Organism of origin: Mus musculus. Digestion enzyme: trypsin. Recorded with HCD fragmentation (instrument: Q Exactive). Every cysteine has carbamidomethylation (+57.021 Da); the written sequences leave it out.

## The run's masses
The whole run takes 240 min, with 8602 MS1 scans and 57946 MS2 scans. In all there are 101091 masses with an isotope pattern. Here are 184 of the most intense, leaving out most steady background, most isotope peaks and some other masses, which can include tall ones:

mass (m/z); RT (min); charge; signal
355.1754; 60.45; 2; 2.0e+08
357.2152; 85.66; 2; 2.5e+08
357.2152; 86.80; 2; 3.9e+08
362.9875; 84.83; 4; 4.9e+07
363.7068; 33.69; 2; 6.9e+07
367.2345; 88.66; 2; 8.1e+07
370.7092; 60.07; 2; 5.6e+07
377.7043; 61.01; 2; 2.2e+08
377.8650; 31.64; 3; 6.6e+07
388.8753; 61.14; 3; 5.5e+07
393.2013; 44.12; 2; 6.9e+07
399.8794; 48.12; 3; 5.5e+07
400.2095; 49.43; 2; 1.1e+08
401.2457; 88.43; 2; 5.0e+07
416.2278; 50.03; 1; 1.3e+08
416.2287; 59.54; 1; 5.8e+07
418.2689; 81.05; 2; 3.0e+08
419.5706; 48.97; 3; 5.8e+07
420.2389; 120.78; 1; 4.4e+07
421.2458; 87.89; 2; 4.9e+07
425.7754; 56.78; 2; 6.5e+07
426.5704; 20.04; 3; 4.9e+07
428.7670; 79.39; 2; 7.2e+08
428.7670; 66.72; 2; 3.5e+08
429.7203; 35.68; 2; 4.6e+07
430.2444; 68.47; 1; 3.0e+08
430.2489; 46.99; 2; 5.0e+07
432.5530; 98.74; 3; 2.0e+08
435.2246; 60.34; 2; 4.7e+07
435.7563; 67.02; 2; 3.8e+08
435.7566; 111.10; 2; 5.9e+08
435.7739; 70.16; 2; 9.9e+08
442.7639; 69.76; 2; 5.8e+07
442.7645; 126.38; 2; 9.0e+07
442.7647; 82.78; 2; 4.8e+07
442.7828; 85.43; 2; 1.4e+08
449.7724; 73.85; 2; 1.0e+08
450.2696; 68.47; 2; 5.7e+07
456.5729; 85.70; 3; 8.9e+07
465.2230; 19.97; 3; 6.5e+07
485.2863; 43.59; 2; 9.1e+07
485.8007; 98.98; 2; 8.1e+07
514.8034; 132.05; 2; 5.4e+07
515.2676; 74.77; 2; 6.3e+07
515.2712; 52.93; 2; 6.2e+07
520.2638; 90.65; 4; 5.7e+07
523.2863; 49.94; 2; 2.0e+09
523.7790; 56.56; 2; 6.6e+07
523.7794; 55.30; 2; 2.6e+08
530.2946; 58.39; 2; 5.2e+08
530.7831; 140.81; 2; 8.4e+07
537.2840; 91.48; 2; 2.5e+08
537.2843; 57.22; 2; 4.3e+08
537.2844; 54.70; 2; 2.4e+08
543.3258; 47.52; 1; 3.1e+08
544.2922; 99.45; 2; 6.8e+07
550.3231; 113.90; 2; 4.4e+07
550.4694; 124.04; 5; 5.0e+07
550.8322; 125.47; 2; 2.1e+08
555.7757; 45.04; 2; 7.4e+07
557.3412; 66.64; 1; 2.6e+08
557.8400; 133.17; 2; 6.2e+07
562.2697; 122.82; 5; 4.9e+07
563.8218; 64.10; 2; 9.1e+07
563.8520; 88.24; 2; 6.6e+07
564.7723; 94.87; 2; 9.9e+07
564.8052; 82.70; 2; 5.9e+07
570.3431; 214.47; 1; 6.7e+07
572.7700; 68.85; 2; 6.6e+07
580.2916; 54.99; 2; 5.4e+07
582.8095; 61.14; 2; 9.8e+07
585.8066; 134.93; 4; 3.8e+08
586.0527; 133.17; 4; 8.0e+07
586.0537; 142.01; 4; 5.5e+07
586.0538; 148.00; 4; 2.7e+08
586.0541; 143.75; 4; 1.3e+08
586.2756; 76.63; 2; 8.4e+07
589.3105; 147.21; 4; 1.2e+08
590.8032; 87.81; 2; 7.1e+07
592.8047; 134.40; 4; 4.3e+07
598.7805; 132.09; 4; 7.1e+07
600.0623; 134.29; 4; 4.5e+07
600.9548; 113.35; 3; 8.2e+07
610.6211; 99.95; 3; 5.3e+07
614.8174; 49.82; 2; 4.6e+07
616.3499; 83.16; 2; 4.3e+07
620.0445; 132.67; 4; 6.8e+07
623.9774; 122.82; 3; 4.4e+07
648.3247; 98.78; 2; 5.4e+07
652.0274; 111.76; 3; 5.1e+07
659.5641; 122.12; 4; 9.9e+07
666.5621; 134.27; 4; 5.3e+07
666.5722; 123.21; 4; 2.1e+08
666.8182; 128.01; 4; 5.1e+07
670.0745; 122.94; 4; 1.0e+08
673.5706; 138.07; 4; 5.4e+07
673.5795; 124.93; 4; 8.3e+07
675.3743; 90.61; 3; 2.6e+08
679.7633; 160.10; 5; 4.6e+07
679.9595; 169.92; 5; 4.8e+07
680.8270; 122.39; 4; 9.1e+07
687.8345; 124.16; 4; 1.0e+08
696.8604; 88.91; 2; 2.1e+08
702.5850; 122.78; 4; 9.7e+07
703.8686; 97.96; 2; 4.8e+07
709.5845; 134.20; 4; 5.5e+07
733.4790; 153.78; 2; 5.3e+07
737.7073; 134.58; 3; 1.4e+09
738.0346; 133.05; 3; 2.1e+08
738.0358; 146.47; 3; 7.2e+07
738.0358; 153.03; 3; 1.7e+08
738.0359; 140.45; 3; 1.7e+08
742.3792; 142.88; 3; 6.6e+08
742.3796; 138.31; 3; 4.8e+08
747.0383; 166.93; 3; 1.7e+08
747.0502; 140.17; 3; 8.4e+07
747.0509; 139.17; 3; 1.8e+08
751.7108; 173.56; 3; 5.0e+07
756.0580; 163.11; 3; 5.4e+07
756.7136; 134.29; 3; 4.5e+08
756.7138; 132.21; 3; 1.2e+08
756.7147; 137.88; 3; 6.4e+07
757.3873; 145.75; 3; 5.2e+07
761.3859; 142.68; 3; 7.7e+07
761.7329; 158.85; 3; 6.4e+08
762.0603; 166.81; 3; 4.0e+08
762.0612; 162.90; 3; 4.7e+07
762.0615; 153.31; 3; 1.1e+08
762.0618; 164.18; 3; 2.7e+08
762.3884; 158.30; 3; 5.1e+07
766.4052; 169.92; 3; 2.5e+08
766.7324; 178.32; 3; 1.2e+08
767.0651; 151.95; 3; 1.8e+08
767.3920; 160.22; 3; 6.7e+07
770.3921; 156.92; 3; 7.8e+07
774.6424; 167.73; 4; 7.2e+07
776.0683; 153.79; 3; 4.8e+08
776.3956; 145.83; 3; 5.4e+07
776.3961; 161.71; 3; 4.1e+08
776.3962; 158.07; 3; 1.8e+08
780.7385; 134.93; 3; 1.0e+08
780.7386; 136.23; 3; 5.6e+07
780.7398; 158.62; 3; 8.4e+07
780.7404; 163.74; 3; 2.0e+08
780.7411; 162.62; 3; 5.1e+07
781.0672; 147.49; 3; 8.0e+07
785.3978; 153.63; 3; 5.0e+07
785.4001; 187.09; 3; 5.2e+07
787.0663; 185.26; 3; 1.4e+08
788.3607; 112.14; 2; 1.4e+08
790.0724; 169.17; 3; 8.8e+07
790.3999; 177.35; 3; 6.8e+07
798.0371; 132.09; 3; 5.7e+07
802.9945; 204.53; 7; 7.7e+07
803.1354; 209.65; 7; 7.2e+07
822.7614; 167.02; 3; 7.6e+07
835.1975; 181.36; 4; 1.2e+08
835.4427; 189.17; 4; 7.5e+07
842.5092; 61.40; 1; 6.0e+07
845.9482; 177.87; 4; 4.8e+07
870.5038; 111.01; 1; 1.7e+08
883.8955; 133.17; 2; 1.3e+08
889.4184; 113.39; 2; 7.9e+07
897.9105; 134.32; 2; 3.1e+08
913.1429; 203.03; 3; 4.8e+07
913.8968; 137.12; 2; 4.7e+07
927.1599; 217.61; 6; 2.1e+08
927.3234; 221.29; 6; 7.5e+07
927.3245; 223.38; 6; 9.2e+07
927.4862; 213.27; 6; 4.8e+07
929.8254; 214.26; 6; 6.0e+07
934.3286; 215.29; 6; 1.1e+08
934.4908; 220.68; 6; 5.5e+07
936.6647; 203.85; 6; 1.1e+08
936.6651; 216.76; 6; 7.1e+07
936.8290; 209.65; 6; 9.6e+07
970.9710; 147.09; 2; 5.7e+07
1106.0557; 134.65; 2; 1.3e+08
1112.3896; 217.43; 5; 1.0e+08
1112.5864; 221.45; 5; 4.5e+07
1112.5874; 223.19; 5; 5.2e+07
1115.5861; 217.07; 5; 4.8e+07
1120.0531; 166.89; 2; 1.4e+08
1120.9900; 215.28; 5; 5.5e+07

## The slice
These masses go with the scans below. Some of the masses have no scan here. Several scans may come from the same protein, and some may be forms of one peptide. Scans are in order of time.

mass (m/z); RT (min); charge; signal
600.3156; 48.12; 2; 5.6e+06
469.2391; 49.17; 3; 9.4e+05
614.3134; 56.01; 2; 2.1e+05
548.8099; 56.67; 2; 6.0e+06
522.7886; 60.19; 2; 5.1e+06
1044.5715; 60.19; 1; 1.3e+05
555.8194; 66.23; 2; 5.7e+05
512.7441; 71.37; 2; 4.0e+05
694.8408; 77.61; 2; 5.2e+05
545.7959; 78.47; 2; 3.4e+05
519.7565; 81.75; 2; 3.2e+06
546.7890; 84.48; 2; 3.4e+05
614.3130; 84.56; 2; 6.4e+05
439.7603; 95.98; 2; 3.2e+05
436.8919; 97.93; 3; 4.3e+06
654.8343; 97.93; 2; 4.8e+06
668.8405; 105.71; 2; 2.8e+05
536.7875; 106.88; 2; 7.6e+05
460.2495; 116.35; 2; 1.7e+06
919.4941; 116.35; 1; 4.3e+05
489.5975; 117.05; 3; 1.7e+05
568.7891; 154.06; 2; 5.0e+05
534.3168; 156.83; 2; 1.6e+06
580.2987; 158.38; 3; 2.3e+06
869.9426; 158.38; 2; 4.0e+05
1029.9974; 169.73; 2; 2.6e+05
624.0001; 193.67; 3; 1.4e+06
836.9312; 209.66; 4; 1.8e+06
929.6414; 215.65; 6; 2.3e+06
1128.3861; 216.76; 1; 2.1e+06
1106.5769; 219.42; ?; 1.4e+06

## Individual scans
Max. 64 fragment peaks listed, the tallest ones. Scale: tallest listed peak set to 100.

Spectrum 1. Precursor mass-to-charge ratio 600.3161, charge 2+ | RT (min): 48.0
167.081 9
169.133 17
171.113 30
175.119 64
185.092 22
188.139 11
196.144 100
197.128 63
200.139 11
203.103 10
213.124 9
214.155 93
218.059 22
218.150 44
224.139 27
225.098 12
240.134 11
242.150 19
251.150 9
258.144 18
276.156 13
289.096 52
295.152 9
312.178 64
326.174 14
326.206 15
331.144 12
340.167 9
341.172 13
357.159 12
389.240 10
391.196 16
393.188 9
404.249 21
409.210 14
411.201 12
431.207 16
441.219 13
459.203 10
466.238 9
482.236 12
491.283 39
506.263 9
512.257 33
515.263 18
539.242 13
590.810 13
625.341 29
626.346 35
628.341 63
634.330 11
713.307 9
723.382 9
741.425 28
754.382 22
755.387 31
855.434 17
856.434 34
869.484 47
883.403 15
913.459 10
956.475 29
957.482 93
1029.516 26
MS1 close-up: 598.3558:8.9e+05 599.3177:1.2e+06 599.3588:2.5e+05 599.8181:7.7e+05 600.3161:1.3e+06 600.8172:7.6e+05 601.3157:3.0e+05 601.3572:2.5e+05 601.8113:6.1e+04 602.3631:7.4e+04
Proposed sequence: GLCGAIHSSVAK
Estimated probability: 0.99
Interpreted peaks:
171.113  b2
200.139  y2-H2O
218.150  y2
240.134  internal SVA-H2O
258.144  internal SVA
289.096  internal CGA
331.144  b3
404.249  y4
411.201  internal HSSV
431.207  a5
459.203  b5
491.283  y5
515.263  y10²⁺
628.341  y6
741.425  y7
869.484  y9
883.403  b9
1029.516  y10
Likely also present: QITTELAEHR/2 at m/z 599.32, with y1 175.119, b2 242.150, y2 312.178, y3 441.219, y4 512.257, y5 625.341, y6 754.382, y7 855.434, y8 956.475

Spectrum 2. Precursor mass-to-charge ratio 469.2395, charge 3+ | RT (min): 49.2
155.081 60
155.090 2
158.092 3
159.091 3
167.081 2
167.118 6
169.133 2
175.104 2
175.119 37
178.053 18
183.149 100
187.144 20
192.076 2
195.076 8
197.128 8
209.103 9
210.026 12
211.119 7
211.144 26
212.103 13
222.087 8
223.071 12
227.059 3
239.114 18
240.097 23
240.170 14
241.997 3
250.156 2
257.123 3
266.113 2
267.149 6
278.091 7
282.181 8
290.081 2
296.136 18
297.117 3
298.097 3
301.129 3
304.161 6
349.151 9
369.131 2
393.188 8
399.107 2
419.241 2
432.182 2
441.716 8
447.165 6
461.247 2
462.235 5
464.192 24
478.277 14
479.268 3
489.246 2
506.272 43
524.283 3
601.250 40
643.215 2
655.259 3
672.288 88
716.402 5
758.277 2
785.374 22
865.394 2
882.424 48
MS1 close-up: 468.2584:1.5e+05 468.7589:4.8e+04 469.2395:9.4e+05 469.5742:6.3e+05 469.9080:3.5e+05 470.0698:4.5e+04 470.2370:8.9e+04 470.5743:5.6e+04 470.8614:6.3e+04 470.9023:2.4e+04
Proposed sequence: QQGPIPIAHCER
Estimated probability: 0.99
Interpreted peaks:
155.081  internal GP
158.092  y1-NH3
175.119  y1
183.149  internal PI-CO
209.103  internal AH
211.144  internal PI
239.114  b2-H2O
240.097  b2-NH3
257.123  b2
282.181  internal PIA
290.081  internal CE
296.136  b3-H2O
297.117  b3-NH3
298.097  internal HC
301.129  y4²⁺
304.161  y2
369.131  internal AHC
393.188  y6²⁺
419.241  internal PIAH
441.716  y7²⁺
447.165  y3-NH3
464.192  y3
506.272  b5-H2O
524.283  b5
601.250  y4
655.259  y5-NH3
672.288  y5
716.402  b7-H2O
785.374  y6
865.394  y7-NH3
882.424  y7

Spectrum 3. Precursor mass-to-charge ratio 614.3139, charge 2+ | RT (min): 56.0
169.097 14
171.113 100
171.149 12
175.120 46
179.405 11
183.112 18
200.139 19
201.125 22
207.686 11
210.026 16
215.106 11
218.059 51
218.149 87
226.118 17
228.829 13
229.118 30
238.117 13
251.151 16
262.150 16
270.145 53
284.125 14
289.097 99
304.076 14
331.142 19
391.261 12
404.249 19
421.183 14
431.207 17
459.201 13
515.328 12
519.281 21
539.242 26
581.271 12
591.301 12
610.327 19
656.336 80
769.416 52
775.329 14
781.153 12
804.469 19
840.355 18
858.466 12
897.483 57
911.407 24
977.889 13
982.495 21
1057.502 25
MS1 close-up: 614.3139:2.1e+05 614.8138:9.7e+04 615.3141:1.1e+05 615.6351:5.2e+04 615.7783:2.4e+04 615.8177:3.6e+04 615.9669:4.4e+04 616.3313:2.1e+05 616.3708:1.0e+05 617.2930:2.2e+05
Compared with scan 1, this peptide measures about 28.00 Da heavier. Shared peaks include scan 1's b2, b3, b5, y2 and y4. Shifted by that mass: scan 1's b9 to 911.407, y5 to 519.281, y6 to 656.336, y7 to 769.416, y9 to 897.483.
Proposed sequence: GLCGAIHS[Formyl]SVAK
Estimated probability: 0.80
Could also be: GLCGAIHSS[Formyl]VAK (0.05)
The fragments leave the site open.
Interpreted peaks, assuming the first:
171.113  b2
200.139  y2-H2O
201.125  y2-NH3
218.059  internal CG
218.149  y2
251.151  internal IH
289.097  internal CGA
331.142  b3
404.249  y4
431.207  a5
459.201  b5
519.281  y5
656.336  y6
769.416  y7
897.483  y9
911.407  b9
1057.502  y10

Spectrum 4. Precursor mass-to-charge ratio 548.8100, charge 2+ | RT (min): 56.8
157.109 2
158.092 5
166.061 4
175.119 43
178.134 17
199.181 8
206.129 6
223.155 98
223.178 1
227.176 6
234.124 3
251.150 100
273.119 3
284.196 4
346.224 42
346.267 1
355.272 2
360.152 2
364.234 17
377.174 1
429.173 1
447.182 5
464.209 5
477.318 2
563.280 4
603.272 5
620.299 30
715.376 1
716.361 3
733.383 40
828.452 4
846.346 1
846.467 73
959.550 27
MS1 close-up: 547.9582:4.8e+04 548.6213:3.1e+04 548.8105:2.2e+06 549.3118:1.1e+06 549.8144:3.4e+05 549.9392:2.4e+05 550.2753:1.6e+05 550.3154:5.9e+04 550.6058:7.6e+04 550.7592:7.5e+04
Proposed sequence: HLIIGVSSDR
Estimated probability: 0.99
Interpreted peaks:
157.109  y1-H2O
158.092  y1-NH3
175.119  y1
199.181  internal LI-CO
223.155  a2
227.176  internal LI
251.150  b2
273.119  y2-NH3
284.196  internal IIG
346.224  b3-H2O
360.152  y3-NH3
364.234  b3
377.174  y3
447.182  y4-NH3
464.209  y4
477.318  b4
563.280  y5
603.272  y6-NH3
620.299  y6
715.376  y7-H2O
716.361  y7-NH3
733.383  y7
828.452  y8-H2O
846.467  y8
959.550  y9

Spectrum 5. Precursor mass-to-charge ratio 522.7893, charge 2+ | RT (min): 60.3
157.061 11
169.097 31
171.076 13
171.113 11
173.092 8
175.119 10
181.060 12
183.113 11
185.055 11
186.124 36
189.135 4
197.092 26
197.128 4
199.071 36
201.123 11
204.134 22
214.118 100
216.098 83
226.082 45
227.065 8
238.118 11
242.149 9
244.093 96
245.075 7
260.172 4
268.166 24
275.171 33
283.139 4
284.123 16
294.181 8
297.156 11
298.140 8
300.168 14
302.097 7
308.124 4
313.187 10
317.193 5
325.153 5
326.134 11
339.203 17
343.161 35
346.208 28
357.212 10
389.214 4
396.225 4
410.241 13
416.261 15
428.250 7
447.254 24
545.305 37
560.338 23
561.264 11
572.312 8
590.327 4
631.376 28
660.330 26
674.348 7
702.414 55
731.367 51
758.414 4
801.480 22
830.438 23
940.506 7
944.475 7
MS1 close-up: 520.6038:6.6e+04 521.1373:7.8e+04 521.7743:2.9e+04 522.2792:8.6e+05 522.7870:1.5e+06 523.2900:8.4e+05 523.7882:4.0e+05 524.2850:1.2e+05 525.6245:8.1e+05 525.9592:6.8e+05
Proposed sequence: NEVAALTAAGK
Estimated probability: 0.99
Interpreted peaks:
171.113  internal VA
173.092  internal TA
186.124  y2-H2O
204.134  y2
216.098  a2
226.082  b2-H2O
227.065  b2-NH3
242.149  internal VAA
244.093  b2
275.171  y3
325.153  b3-H2O
326.134  b3-NH3
343.161  b3
346.208  y4
357.212  internal AALT
447.254  y5
560.338  y6
631.376  y7
702.414  y8
801.480  y9

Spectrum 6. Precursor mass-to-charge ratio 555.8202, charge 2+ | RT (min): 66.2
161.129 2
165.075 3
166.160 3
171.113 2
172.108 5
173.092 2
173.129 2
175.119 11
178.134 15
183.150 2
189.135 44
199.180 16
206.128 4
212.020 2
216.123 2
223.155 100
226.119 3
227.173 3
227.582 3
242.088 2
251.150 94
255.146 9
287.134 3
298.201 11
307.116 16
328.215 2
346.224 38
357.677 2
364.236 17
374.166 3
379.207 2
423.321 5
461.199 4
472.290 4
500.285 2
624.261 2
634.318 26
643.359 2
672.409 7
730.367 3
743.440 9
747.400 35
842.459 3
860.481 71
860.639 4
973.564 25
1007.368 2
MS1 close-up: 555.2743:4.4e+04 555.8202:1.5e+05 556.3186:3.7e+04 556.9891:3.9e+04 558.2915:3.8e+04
Compared with scan 4, the neutral mass is about 14.02 Da heavier. The peaks in common include that scan's b2 and b3. Shifted by that mass: that scan's y1 to 189.135, y6 to 634.318, y7 to 747.400, y8 to 860.481, y9 to 973.564.
Proposed sequence: HLIIGVSSDR[Methyl]
Estimated probability: 0.65
Could also be: HLIIGVSSD[Methyl]R (0.25)
The fragments leave the site open.
Interpreted peaks, assuming the first:
171.113  internal IG
172.108  y1-NH3
189.135  y1
199.180  internal LI-CO
223.155  a2
227.173  internal LI
251.150  b2
287.134  y2-NH3
346.224  b3-H2O
364.236  b3
374.166  y3-NH3
461.199  y4-NH3
634.318  y6
730.367  y7-NH3
747.400  y7
842.459  y8-H2O
860.481  y8
973.564  y9

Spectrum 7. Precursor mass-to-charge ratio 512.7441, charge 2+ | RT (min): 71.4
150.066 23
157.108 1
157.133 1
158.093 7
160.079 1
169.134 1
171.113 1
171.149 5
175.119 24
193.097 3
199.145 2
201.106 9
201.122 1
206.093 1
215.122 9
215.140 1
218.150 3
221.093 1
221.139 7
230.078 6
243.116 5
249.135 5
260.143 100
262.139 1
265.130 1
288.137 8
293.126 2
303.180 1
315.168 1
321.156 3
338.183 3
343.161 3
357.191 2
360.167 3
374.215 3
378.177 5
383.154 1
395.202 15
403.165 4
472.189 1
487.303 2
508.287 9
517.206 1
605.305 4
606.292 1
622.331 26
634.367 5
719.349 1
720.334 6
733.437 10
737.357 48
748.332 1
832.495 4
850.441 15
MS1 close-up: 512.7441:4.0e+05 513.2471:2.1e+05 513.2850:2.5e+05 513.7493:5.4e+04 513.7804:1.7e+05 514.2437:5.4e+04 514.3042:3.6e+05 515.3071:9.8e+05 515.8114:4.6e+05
Proposed sequence: WTDGNLYR
Estimated probability: 0.80
Could also be: anything else (0.20)
Interpreted peaks:
157.108  y1-H2O
158.093  y1-NH3
175.119  y1
260.143  a2
288.137  b2
321.156  y2-NH3
338.183  y2
403.165  b3
605.305  y5-NH3
622.331  y5
719.349  y6-H2O
720.334  y6-NH3
737.357  y6

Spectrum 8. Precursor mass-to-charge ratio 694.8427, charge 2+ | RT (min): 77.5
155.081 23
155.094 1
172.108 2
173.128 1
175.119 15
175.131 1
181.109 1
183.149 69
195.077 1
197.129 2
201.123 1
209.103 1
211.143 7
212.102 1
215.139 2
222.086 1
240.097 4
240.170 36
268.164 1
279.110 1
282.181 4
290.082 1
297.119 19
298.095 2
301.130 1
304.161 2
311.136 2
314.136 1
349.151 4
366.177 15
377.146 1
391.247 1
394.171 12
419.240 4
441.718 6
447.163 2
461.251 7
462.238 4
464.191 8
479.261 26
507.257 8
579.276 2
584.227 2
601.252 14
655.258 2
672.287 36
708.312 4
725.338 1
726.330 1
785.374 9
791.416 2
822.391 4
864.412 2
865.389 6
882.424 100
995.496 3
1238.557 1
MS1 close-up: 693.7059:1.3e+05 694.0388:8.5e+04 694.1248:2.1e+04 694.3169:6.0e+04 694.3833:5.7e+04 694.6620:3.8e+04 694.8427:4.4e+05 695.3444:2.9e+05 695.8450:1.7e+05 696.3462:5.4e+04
Relative to scan 2, this peptide measures about 17.03 Da lighter. Shared peaks include scan 2's y1, y2, y3, y4, y5, y6, y7 and y7²⁺. Moved by the same mass: that scan's b2 to 240.097, b5 to 507.257.
Proposed sequence: [Gln->pyro-Glu]-QQGPIPIAHCER
Estimated probability: 0.99
Interpreted peaks:
155.081  internal GP
175.119  y1
181.109  internal AH-CO
183.149  internal PI-CO
209.103  internal AH
211.143  internal PI
212.102  a2
222.086  b2-H2O
240.097  b2
268.164  internal GPI
279.110  b3-H2O
282.181  internal PIA
290.082  internal CE
297.119  b3
298.095  internal HC
304.161  y2
366.177  a4
377.146  b4-NH3
394.171  b4
419.240  internal PIAH
441.718  y7²⁺
447.163  y3-NH3
464.191  y3
479.261  a5
507.257  b5
584.227  y4-NH3
601.252  y4
655.258  y5-NH3
672.287  y5
708.312  internal PIAHCE
785.374  y6
864.412  y7-H2O
882.424  y7

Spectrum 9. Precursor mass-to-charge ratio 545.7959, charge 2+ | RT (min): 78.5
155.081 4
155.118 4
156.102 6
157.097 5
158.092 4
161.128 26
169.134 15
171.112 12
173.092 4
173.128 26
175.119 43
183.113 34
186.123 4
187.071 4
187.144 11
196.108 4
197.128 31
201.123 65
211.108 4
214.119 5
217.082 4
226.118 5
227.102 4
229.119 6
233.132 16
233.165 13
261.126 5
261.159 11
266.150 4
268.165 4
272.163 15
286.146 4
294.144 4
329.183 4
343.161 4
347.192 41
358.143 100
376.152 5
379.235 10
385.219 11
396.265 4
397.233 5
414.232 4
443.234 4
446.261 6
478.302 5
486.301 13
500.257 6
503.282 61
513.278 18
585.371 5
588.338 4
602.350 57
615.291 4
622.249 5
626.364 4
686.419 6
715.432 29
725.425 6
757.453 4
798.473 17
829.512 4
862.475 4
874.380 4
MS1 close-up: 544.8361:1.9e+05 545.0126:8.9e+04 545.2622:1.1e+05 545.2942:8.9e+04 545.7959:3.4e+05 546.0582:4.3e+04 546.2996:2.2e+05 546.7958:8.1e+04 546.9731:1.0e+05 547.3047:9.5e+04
Proposed sequence: EVM[Oxidation]IVGVGE[Methyl]K
Estimated probability: 0.65
Could also be: EVM[Oxidation]IVGVGEK[Methyl] (0.25)
The fragments leave the site open.
Interpreted peaks, assuming the first:
157.097  internal VG
201.123  a2
211.108  b2-H2O
214.119  internal GVG
229.119  b2
233.132  internal M[Oxidation]I-CO
261.126  internal M[Oxidation]I
272.163  y2-H2O
329.183  y3-H2O
347.192  y3
358.143  b3-H2O
376.152  b3
446.261  y4
503.282  y5
602.350  y6
715.432  y7
798.473  y8-CH4SO
862.475  y8

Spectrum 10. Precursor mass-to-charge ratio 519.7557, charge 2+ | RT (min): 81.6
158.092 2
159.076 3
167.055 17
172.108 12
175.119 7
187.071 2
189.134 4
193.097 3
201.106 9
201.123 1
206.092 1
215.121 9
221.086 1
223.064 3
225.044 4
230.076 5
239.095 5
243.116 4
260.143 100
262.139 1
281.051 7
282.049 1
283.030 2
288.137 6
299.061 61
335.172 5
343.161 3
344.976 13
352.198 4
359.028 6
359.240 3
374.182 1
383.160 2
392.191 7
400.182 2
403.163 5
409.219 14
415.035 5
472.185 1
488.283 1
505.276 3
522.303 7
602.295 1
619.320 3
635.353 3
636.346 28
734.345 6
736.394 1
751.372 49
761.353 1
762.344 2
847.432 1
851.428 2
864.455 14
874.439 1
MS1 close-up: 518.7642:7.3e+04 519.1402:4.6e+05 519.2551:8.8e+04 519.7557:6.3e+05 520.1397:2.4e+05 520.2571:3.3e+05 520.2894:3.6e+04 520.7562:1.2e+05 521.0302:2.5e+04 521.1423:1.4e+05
Proposed sequence: WTDGNLYR[Methyl]
Estimated probability: 0.80
Could also be: WTDNGLYR[Methyl] (0.05); anything else (0.15)
These differ by one swap of neighbours.
Interpreted peaks, assuming the first:
172.108  y1-NH3
189.134  y1
260.143  a2
288.137  b2
335.172  y2-NH3
352.198  y2
400.182  internal DGNL
403.163  b3
619.320  y5-NH3
636.346  y5
734.345  y6-NH3
751.372  y6

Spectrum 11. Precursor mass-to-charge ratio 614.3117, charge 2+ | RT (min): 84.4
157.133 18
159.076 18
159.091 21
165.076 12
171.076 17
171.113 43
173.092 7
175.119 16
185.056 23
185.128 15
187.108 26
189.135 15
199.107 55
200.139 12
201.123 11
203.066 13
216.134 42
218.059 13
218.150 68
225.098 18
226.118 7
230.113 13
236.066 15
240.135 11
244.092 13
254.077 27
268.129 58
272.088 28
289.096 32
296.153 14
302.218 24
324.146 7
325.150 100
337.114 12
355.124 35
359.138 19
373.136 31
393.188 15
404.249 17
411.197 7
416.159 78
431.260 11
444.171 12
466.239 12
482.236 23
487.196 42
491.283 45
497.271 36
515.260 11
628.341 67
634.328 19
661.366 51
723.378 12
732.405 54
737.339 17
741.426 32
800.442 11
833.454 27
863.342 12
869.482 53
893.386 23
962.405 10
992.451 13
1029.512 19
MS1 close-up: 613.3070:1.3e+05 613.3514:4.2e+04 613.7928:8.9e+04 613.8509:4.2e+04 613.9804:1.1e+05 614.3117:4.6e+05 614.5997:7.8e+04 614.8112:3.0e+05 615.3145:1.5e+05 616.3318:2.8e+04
Against scan 1, this peptide measures about 27.99 Da heavier. The peaks in common include that scan's y2, y4, y5, y6, y7, y9, y10 and y10²⁺. Moved by the same mass: scan 1's b2 to 199.107, b3 to 359.138, b5 to 487.196.
Proposed sequence: [Formyl]-GLCGAIHSSVAK
Estimated probability: 0.90
Interpreted peaks:
171.113  a2
199.107  b2
200.139  y2-H2O
201.123  y2-NH3
218.150  y2
289.096  internal CGA
359.138  b3
404.249  y4
411.197  internal HSSV
416.159  b4
487.196  b5
491.283  y5
515.260  y10²⁺
628.341  y6
737.339  b7
741.426  y7
869.482  y9
893.386  b9-H2O
992.451  b10-H2O
1029.512  y10

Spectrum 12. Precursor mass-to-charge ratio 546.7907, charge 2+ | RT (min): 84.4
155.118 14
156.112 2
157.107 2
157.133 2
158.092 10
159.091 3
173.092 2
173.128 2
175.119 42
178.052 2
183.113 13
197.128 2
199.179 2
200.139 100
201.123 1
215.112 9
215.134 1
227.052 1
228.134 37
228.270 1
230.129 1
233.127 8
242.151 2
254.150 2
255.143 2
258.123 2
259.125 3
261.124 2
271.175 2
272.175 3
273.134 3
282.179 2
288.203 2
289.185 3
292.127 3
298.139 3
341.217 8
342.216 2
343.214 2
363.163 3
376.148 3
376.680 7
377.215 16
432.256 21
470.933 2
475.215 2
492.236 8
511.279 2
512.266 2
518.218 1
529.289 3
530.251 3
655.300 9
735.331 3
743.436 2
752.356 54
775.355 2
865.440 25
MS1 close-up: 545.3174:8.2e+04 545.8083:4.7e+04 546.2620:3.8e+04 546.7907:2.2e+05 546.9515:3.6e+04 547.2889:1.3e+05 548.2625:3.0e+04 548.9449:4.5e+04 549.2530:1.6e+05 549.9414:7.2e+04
Proposed sequence: NILPYDTTR
Estimated probability: 0.99
Interpreted peaks:
157.107  y1-H2O
158.092  y1-NH3
175.119  y1
200.139  a2
228.134  b2
233.127  internal PY-CO
261.124  internal PY
341.217  b3
376.148  internal PYD
376.680  y6²⁺
377.215  y3
475.215  y4-NH3
492.236  y4
655.300  y5
735.331  y6-NH3
752.356  y6
865.440  y7

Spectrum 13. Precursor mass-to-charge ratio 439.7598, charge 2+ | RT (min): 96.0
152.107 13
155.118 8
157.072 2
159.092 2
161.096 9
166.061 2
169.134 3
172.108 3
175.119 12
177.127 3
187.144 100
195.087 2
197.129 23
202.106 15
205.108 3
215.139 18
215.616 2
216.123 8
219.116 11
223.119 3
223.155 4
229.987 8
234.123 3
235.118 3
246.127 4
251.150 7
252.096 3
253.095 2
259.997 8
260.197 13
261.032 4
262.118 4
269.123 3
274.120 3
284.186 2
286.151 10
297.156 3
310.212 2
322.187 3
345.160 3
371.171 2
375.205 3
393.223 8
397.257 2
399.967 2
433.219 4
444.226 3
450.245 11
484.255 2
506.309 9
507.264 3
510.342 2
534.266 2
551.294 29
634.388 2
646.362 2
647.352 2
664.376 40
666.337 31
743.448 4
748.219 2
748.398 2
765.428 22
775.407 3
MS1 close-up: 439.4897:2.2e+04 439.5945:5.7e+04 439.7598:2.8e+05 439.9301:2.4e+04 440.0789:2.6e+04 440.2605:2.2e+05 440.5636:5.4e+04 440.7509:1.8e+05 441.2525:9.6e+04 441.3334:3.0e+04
Proposed sequence: LTLTFNR[Methyl]
Estimated probability: 0.85
Could also be: anything else (0.15)
Interpreted peaks:
172.108  y1-NH3
187.144  a2
197.129  b2-H2O
215.139  b2
234.123  internal FN-CO
262.118  internal FN
286.151  y2-NH3
310.212  b3-H2O
433.219  y3-NH3
450.245  y3
534.266  y4-NH3
551.294  y4
646.362  y5-H2O
647.352  y5-NH3
664.376  y5
748.398  y6-NH3
765.428  y6

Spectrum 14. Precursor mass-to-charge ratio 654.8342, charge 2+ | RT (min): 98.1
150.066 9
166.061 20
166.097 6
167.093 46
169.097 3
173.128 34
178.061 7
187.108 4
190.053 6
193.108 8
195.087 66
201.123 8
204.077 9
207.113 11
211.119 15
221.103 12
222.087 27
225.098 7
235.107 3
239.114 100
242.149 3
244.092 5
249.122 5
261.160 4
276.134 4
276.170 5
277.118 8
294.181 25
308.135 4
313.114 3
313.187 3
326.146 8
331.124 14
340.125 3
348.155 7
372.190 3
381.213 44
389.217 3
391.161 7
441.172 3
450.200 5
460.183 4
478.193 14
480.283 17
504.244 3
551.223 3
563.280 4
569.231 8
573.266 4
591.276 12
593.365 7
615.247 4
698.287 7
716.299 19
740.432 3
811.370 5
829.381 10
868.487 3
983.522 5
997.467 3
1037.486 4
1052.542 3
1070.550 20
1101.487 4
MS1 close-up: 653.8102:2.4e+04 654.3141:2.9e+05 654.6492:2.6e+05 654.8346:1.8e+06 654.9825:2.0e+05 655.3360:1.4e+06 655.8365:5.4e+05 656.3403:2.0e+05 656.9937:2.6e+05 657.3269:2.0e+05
Proposed sequence: THSDQFLVSFK
Estimated probability: 0.99
Interpreted peaks:
169.097  internal VS-H2O
187.108  internal VS
207.113  internal SF-CO
211.119  a2
221.103  b2-H2O
225.098  internal HS
235.107  internal SF
239.114  b2
244.092  internal DQ
261.160  internal FL
276.134  internal QF
276.170  y2-H2O
294.181  y2
308.135  b3-H2O
313.114  internal SDQ-H2O
326.146  b3
331.124  internal SDQ
340.125  internal HSD
381.213  y3
389.217  internal QFL
391.161  internal DQF
441.172  b4
478.193  internal SDQF
480.283  y4
504.244  internal DQFL
551.223  b5-H2O
569.231  b5
573.266  b10-NH3²⁺
593.365  y5
698.287  b6-H2O
716.299  b6
740.432  y6
811.370  b7-H2O
829.381  b7
868.487  y7
983.522  y8
997.467  b9-H2O
1052.542  y9-H2O
1070.550  y9

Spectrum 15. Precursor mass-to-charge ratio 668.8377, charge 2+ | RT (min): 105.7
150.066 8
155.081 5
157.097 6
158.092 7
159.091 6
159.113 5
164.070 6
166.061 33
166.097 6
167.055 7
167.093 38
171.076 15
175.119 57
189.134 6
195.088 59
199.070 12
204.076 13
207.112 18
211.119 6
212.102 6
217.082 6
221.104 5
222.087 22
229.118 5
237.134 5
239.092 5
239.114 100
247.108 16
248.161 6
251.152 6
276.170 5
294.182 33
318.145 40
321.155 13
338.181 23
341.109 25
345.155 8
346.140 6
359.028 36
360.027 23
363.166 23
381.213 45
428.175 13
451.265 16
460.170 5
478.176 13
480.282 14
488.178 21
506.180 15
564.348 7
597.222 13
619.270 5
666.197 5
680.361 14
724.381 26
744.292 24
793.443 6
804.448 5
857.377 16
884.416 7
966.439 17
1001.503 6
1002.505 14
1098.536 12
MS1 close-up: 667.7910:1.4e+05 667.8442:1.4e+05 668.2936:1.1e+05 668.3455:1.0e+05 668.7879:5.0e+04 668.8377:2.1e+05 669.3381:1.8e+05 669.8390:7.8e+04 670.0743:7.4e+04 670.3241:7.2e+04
Against scan 14, this peptide measures about 28.01 Da heavier. Recurring here: scan 14's b2, y2, y3 and y4. Shifted by that mass: that scan's b6 to 744.292, b7 to 857.377, y9 to 1098.536.
Proposed sequence: THS[Formyl]DQFLVSFK
Estimated probability: 0.85
Could also be: anything else (0.15)
Interpreted peaks:
211.119  a2
221.104  b2-H2O
239.114  b2
276.170  y2-H2O
294.182  y2
381.213  y3
480.282  y4
597.222  b5
744.292  b6
857.377  b7
1098.536  y9

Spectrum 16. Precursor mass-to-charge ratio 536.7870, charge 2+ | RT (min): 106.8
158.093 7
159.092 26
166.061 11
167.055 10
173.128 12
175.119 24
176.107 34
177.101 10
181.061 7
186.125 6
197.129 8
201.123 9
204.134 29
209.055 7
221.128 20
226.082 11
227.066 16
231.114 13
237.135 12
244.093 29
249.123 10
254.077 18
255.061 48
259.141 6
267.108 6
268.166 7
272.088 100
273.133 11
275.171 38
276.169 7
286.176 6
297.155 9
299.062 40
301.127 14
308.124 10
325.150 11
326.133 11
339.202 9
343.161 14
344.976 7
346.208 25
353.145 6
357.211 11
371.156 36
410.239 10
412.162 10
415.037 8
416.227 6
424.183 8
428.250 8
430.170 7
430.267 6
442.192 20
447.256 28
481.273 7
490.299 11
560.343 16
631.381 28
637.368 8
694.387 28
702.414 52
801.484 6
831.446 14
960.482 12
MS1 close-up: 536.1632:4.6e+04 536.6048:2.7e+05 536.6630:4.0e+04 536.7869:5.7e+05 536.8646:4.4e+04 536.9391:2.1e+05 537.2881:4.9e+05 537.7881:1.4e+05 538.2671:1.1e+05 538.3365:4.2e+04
Compared with scan 5, the neutral mass is about 28.00 Da heavier. Recurring here: scan 5's y2, y3, y4, y5, y6, y7, y8 and y9. Moved by the same mass: scan 5's b2 to 272.088, b3 to 371.156.
Proposed sequence: [Formyl]-NEVAALTAAGK
Estimated probability: 0.80
Could also be: anything else (0.20)
Interpreted peaks:
186.125  y2-H2O
204.134  y2
244.093  a2
254.077  b2-H2O
255.061  b2-NH3
268.166  internal ALT-H2O
272.088  b2
275.171  y3
286.176  internal ALT
343.161  a3
346.208  y4
353.145  b3-H2O
357.211  internal AALT
371.156  b3
424.183  b4-H2O
442.192  b4
447.256  y5
560.343  y6
631.381  y7
702.414  y8
801.484  y9

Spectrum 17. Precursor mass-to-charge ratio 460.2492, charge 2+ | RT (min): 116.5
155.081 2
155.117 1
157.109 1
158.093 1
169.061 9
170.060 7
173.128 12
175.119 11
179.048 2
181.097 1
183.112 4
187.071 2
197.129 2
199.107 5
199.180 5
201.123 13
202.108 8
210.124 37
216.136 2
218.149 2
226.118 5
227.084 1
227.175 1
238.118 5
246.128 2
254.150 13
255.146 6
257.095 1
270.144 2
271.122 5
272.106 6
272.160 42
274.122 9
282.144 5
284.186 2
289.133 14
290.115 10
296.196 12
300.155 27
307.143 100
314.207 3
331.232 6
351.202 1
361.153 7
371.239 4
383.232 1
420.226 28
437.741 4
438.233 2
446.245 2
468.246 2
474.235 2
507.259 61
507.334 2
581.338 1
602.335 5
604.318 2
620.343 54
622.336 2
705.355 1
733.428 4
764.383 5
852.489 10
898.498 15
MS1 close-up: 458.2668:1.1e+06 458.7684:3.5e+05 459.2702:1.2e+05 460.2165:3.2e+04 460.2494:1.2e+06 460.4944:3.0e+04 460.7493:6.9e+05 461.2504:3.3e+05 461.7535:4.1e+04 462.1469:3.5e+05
Proposed sequence: EGLSLLCK
Estimated probability: 0.85
Could also be: EGLLSLCK (0.05)
These differ by one swap of neighbours.
Interpreted peaks, assuming the first:
169.061  b2-H2O
173.128  internal LS-CO
183.112  internal LS-H2O
187.071  b2
199.180  internal LL-CO
201.123  internal LS
227.175  internal LL
246.128  internal LC-CO
272.160  a3
274.122  internal LC
282.144  b3-H2O
289.133  y2-H2O
290.115  y2-NH3
296.196  internal LSL-H2O
300.155  b3
307.143  y2
314.207  internal LSL
420.226  y3
474.235  internal SLLC
602.335  y5-H2O
620.343  y5
733.428  y6

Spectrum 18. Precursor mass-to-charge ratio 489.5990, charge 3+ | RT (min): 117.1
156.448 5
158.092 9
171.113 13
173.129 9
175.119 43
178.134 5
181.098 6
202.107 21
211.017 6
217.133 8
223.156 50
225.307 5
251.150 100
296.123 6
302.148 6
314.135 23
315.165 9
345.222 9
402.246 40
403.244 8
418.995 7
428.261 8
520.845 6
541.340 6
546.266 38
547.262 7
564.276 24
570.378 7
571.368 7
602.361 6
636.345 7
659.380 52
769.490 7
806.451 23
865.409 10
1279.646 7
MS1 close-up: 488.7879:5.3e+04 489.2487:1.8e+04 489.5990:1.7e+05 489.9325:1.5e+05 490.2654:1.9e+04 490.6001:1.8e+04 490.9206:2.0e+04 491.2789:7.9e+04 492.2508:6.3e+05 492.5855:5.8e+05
Proposed sequence: HIPESPFGLSGGLR
Estimated probability: 0.99
Interpreted peaks:
158.092  y1-NH3
171.113  internal GL
175.119  y1
223.156  a2
251.150  b2
296.123  internal PES-H2O
302.148  internal PFG
314.135  internal PES
315.165  internal GLSG
345.222  y3
402.246  y4
546.266  b5-H2O
564.276  b5
602.361  y6
659.380  y7
806.451  y8
865.409  b8

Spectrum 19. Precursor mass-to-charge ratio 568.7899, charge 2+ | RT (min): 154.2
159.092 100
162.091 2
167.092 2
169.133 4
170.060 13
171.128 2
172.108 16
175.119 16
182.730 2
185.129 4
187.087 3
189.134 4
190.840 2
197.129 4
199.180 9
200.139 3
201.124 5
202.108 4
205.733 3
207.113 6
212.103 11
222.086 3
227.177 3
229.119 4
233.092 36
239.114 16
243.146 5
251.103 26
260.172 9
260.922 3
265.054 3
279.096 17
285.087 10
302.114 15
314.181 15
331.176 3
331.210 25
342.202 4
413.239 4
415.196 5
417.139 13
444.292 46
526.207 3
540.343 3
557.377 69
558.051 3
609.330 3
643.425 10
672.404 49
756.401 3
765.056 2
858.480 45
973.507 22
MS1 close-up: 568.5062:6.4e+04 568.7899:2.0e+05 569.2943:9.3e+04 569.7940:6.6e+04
Proposed sequence: YDWDLLAAR[Methyl]
Estimated probability: 0.85
Could also be: anything else (0.15)
Interpreted peaks:
159.092  Imm-W
172.108  y1-NH3
185.129  internal LA
189.134  y1
199.180  internal LL-CO
201.124  internal DL-CO
227.177  internal LL
229.119  internal DL
243.146  y2-NH3
251.103  a2
260.172  y2
279.096  b2
302.114  internal DW
314.181  y3-NH3
331.210  y3
342.202  internal DLL
413.239  internal DLLA
415.196  internal WDL
417.139  internal DWD
444.292  y4
540.343  y5-NH3
557.377  y5
672.404  y6
858.480  y7
973.507  y8

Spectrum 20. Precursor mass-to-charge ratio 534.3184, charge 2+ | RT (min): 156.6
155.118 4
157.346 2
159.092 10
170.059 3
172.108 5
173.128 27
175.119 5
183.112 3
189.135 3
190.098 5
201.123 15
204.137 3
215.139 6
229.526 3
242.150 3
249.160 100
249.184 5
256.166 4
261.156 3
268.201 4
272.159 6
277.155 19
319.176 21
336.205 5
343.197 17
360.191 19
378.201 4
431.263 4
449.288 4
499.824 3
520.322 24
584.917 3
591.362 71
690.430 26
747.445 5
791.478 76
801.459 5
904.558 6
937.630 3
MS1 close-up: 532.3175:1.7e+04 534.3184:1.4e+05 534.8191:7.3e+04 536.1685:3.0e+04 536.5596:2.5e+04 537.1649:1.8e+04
Proposed sequence: YLTVAAIFR[Methyl]
Estimated probability: 0.90
Interpreted peaks:
172.108  y1-NH3
173.128  internal TV-CO
183.112  internal TV-H2O
189.135  y1
201.123  internal TV
215.139  internal LT
242.150  internal VAA
249.160  a2
256.166  internal AAI
272.159  internal TVA
277.155  b2
319.176  y2-NH3
336.205  y2
343.197  internal TVAA
360.191  b3-H2O
378.201  b3
449.288  y3
520.322  y4
591.362  y5
690.430  y6
791.478  y7
904.558  y8

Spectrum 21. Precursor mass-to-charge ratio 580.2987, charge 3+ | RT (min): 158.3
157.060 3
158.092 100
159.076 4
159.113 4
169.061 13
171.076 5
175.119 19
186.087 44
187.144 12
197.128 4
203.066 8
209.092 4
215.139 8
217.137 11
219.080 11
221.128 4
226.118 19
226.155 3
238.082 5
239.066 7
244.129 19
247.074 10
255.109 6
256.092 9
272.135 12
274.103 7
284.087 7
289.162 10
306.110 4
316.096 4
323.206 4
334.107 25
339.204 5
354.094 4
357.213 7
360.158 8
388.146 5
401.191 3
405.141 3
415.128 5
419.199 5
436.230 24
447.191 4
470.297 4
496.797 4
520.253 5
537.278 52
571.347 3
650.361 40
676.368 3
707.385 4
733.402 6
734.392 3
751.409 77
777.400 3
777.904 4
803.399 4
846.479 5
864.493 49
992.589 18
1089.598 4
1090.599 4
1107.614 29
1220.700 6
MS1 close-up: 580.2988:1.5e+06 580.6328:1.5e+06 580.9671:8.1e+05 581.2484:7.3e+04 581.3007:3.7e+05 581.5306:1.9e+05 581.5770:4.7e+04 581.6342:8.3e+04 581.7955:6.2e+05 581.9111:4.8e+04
Proposed sequence: NASDMIDKLTLTFNR
Estimated probability: 0.99
Interpreted peaks:
158.092  a2
159.076  internal AS
169.061  b2-NH3
175.119  y1
186.087  b2
187.144  internal LT-CO
197.128  internal LT-H2O
203.066  internal SD
215.139  internal LT
219.080  internal DM-CO
244.129  internal DK
247.074  internal DM
255.109  b3-H2O
256.092  b3-NH3
272.135  y2-NH3
274.103  internal ASD
289.162  y2
316.096  internal SDM-H2O
334.107  internal SDM
357.213  internal IDK
360.158  internal DMI
388.146  b4
405.141  internal ASDM
419.199  y3-NH3
436.230  y3
447.191  internal SDMI
470.297  internal IDKL
496.797  y8²⁺
520.253  y4-NH3
537.278  y4
650.361  y5
676.368  y11²⁺
733.402  y6-H2O
751.409  y6
777.400  y13²⁺
777.904  y13²⁺ isotope
846.479  y7-H2O
864.493  y7
992.589  y8
1089.598  y9-H2O
1090.599  y9-H2O isotope
1107.614  y9
1220.700  y10

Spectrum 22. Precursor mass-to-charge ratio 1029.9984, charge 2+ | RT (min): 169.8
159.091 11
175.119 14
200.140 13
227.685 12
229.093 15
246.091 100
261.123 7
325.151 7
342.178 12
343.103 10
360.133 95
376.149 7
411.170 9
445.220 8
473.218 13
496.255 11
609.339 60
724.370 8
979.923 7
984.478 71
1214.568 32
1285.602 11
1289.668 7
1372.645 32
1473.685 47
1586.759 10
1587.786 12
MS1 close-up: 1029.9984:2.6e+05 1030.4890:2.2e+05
Proposed sequence: MNNILTSATEPYDLSFSR
Estimated probability: 0.99
Interpreted peaks:
175.119  y1
229.093  internal NN
246.091  b2
261.123  internal PY
342.178  internal NNI
343.103  b3-NH3
360.133  b3
376.149  internal PYD
445.220  a4
473.218  b4
496.255  y4
609.339  y5
724.370  y6
984.478  y8
1214.568  y10
1285.602  y11
1372.645  y12
1473.685  y13
1586.759  y14

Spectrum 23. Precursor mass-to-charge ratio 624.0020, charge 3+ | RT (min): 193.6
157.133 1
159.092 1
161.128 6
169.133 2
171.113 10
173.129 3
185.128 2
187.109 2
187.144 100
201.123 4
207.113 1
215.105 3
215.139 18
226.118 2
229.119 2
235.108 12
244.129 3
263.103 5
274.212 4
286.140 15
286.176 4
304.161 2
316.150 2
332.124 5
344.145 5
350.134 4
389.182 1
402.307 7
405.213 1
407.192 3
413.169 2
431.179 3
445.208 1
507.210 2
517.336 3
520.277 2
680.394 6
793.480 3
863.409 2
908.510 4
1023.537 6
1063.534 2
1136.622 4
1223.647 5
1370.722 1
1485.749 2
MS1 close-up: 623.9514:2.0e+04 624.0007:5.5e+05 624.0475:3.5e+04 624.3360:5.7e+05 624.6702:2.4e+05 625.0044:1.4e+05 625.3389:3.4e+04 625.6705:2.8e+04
Proposed sequence: not identified

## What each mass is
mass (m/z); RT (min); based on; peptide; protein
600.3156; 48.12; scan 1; GLCGAIHSSVAK; Atp5f1c
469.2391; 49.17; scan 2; QQGPIPIAHCER; Shisa6
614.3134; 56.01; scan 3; GLCGAIHS[Formyl]SVAK (site uncertain); Atp5f1c
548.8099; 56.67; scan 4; HLIIGVSSDR; Atp5f1c
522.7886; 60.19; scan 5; NEVAALTAAGK; Atp5f1c
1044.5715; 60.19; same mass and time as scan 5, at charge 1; NEVAALTAAGK; Atp5f1c
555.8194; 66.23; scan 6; HLIIGVSSDR[Methyl] (site uncertain); Atp5f1c
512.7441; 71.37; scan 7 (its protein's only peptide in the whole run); WTDGNLYR (uncertain); Kdm4b, if the peptide is right (rests on one peptide)
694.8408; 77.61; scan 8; [Gln->pyro-Glu]-QQGPIPIAHCER; Shisa6
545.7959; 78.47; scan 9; EVM[Oxidation]IVGVGE[Methyl]K (site uncertain); Atp5f1c
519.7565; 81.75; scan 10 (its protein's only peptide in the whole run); WTDGNLYR[Methyl] (uncertain); Kdm4b, if the peptide is right (rests on one peptide)
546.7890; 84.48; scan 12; NILPYDTTR; Ptpn13
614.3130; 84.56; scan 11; [Formyl]-GLCGAIHSSVAK; Atp5f1c
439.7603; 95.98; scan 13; LTLTFNR[Methyl]; Atp5f1c
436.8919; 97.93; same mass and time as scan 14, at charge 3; THSDQFLVSFK; Atp5f1c
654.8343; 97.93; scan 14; THSDQFLVSFK; Atp5f1c
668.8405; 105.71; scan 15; THS[Formyl]DQFLVSFK; Atp5f1c
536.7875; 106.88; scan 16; [Formyl]-NEVAALTAAGK (uncertain); Atp5f1c, if the peptide is right
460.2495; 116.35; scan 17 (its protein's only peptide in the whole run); EGLSLLCK; Lrrc23 (rests on one peptide)
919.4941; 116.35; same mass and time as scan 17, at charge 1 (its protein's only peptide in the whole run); EGLSLLCK; Lrrc23 (rests on one peptide)
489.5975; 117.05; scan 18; HIPESPFGLSGGLR; Ptpn13
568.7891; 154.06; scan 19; YDWDLLAAR[Methyl]; Eftud2
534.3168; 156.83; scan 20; YLTVAAIFR[Methyl]; Tubb2a (or a close relative)
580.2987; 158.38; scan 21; NASDMIDKLTLTFNR; Atp5f1c
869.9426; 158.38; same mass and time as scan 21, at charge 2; NASDMIDKLTLTFNR; Atp5f1c
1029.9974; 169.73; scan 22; MNNILTSATEPYDLSFSR; Shisa6
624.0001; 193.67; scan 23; unknown; -
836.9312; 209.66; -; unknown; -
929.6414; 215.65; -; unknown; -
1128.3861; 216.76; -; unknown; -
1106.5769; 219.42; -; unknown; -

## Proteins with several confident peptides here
- Scans 1, 3, 4, 5, 6, 9, 11, 13, 14, 15 and 21: 7 peptides of ATP synthase F(1) complex subunit gamma, mitochondrial (Atp5f1c, Q91VR2). These scans cover residues 91-112, 116-136, 144-154 and 263-277 of its 298 residues. Scan 16 may belong here too.
- Scans 2, 8 and 22: 2 peptides of Protein shisa-6 (Shisa6, Q3UH99). These scans cover residues 227-238 and 296-313 of its 525 residues.
- Scans 12 and 18: 2 peptides of Tyrosine-protein phosphatase non-receptor type 13 (Ptpn13, Q64512). These scans cover residues 1217-1230 and 2212-2220 of its 2453 residues.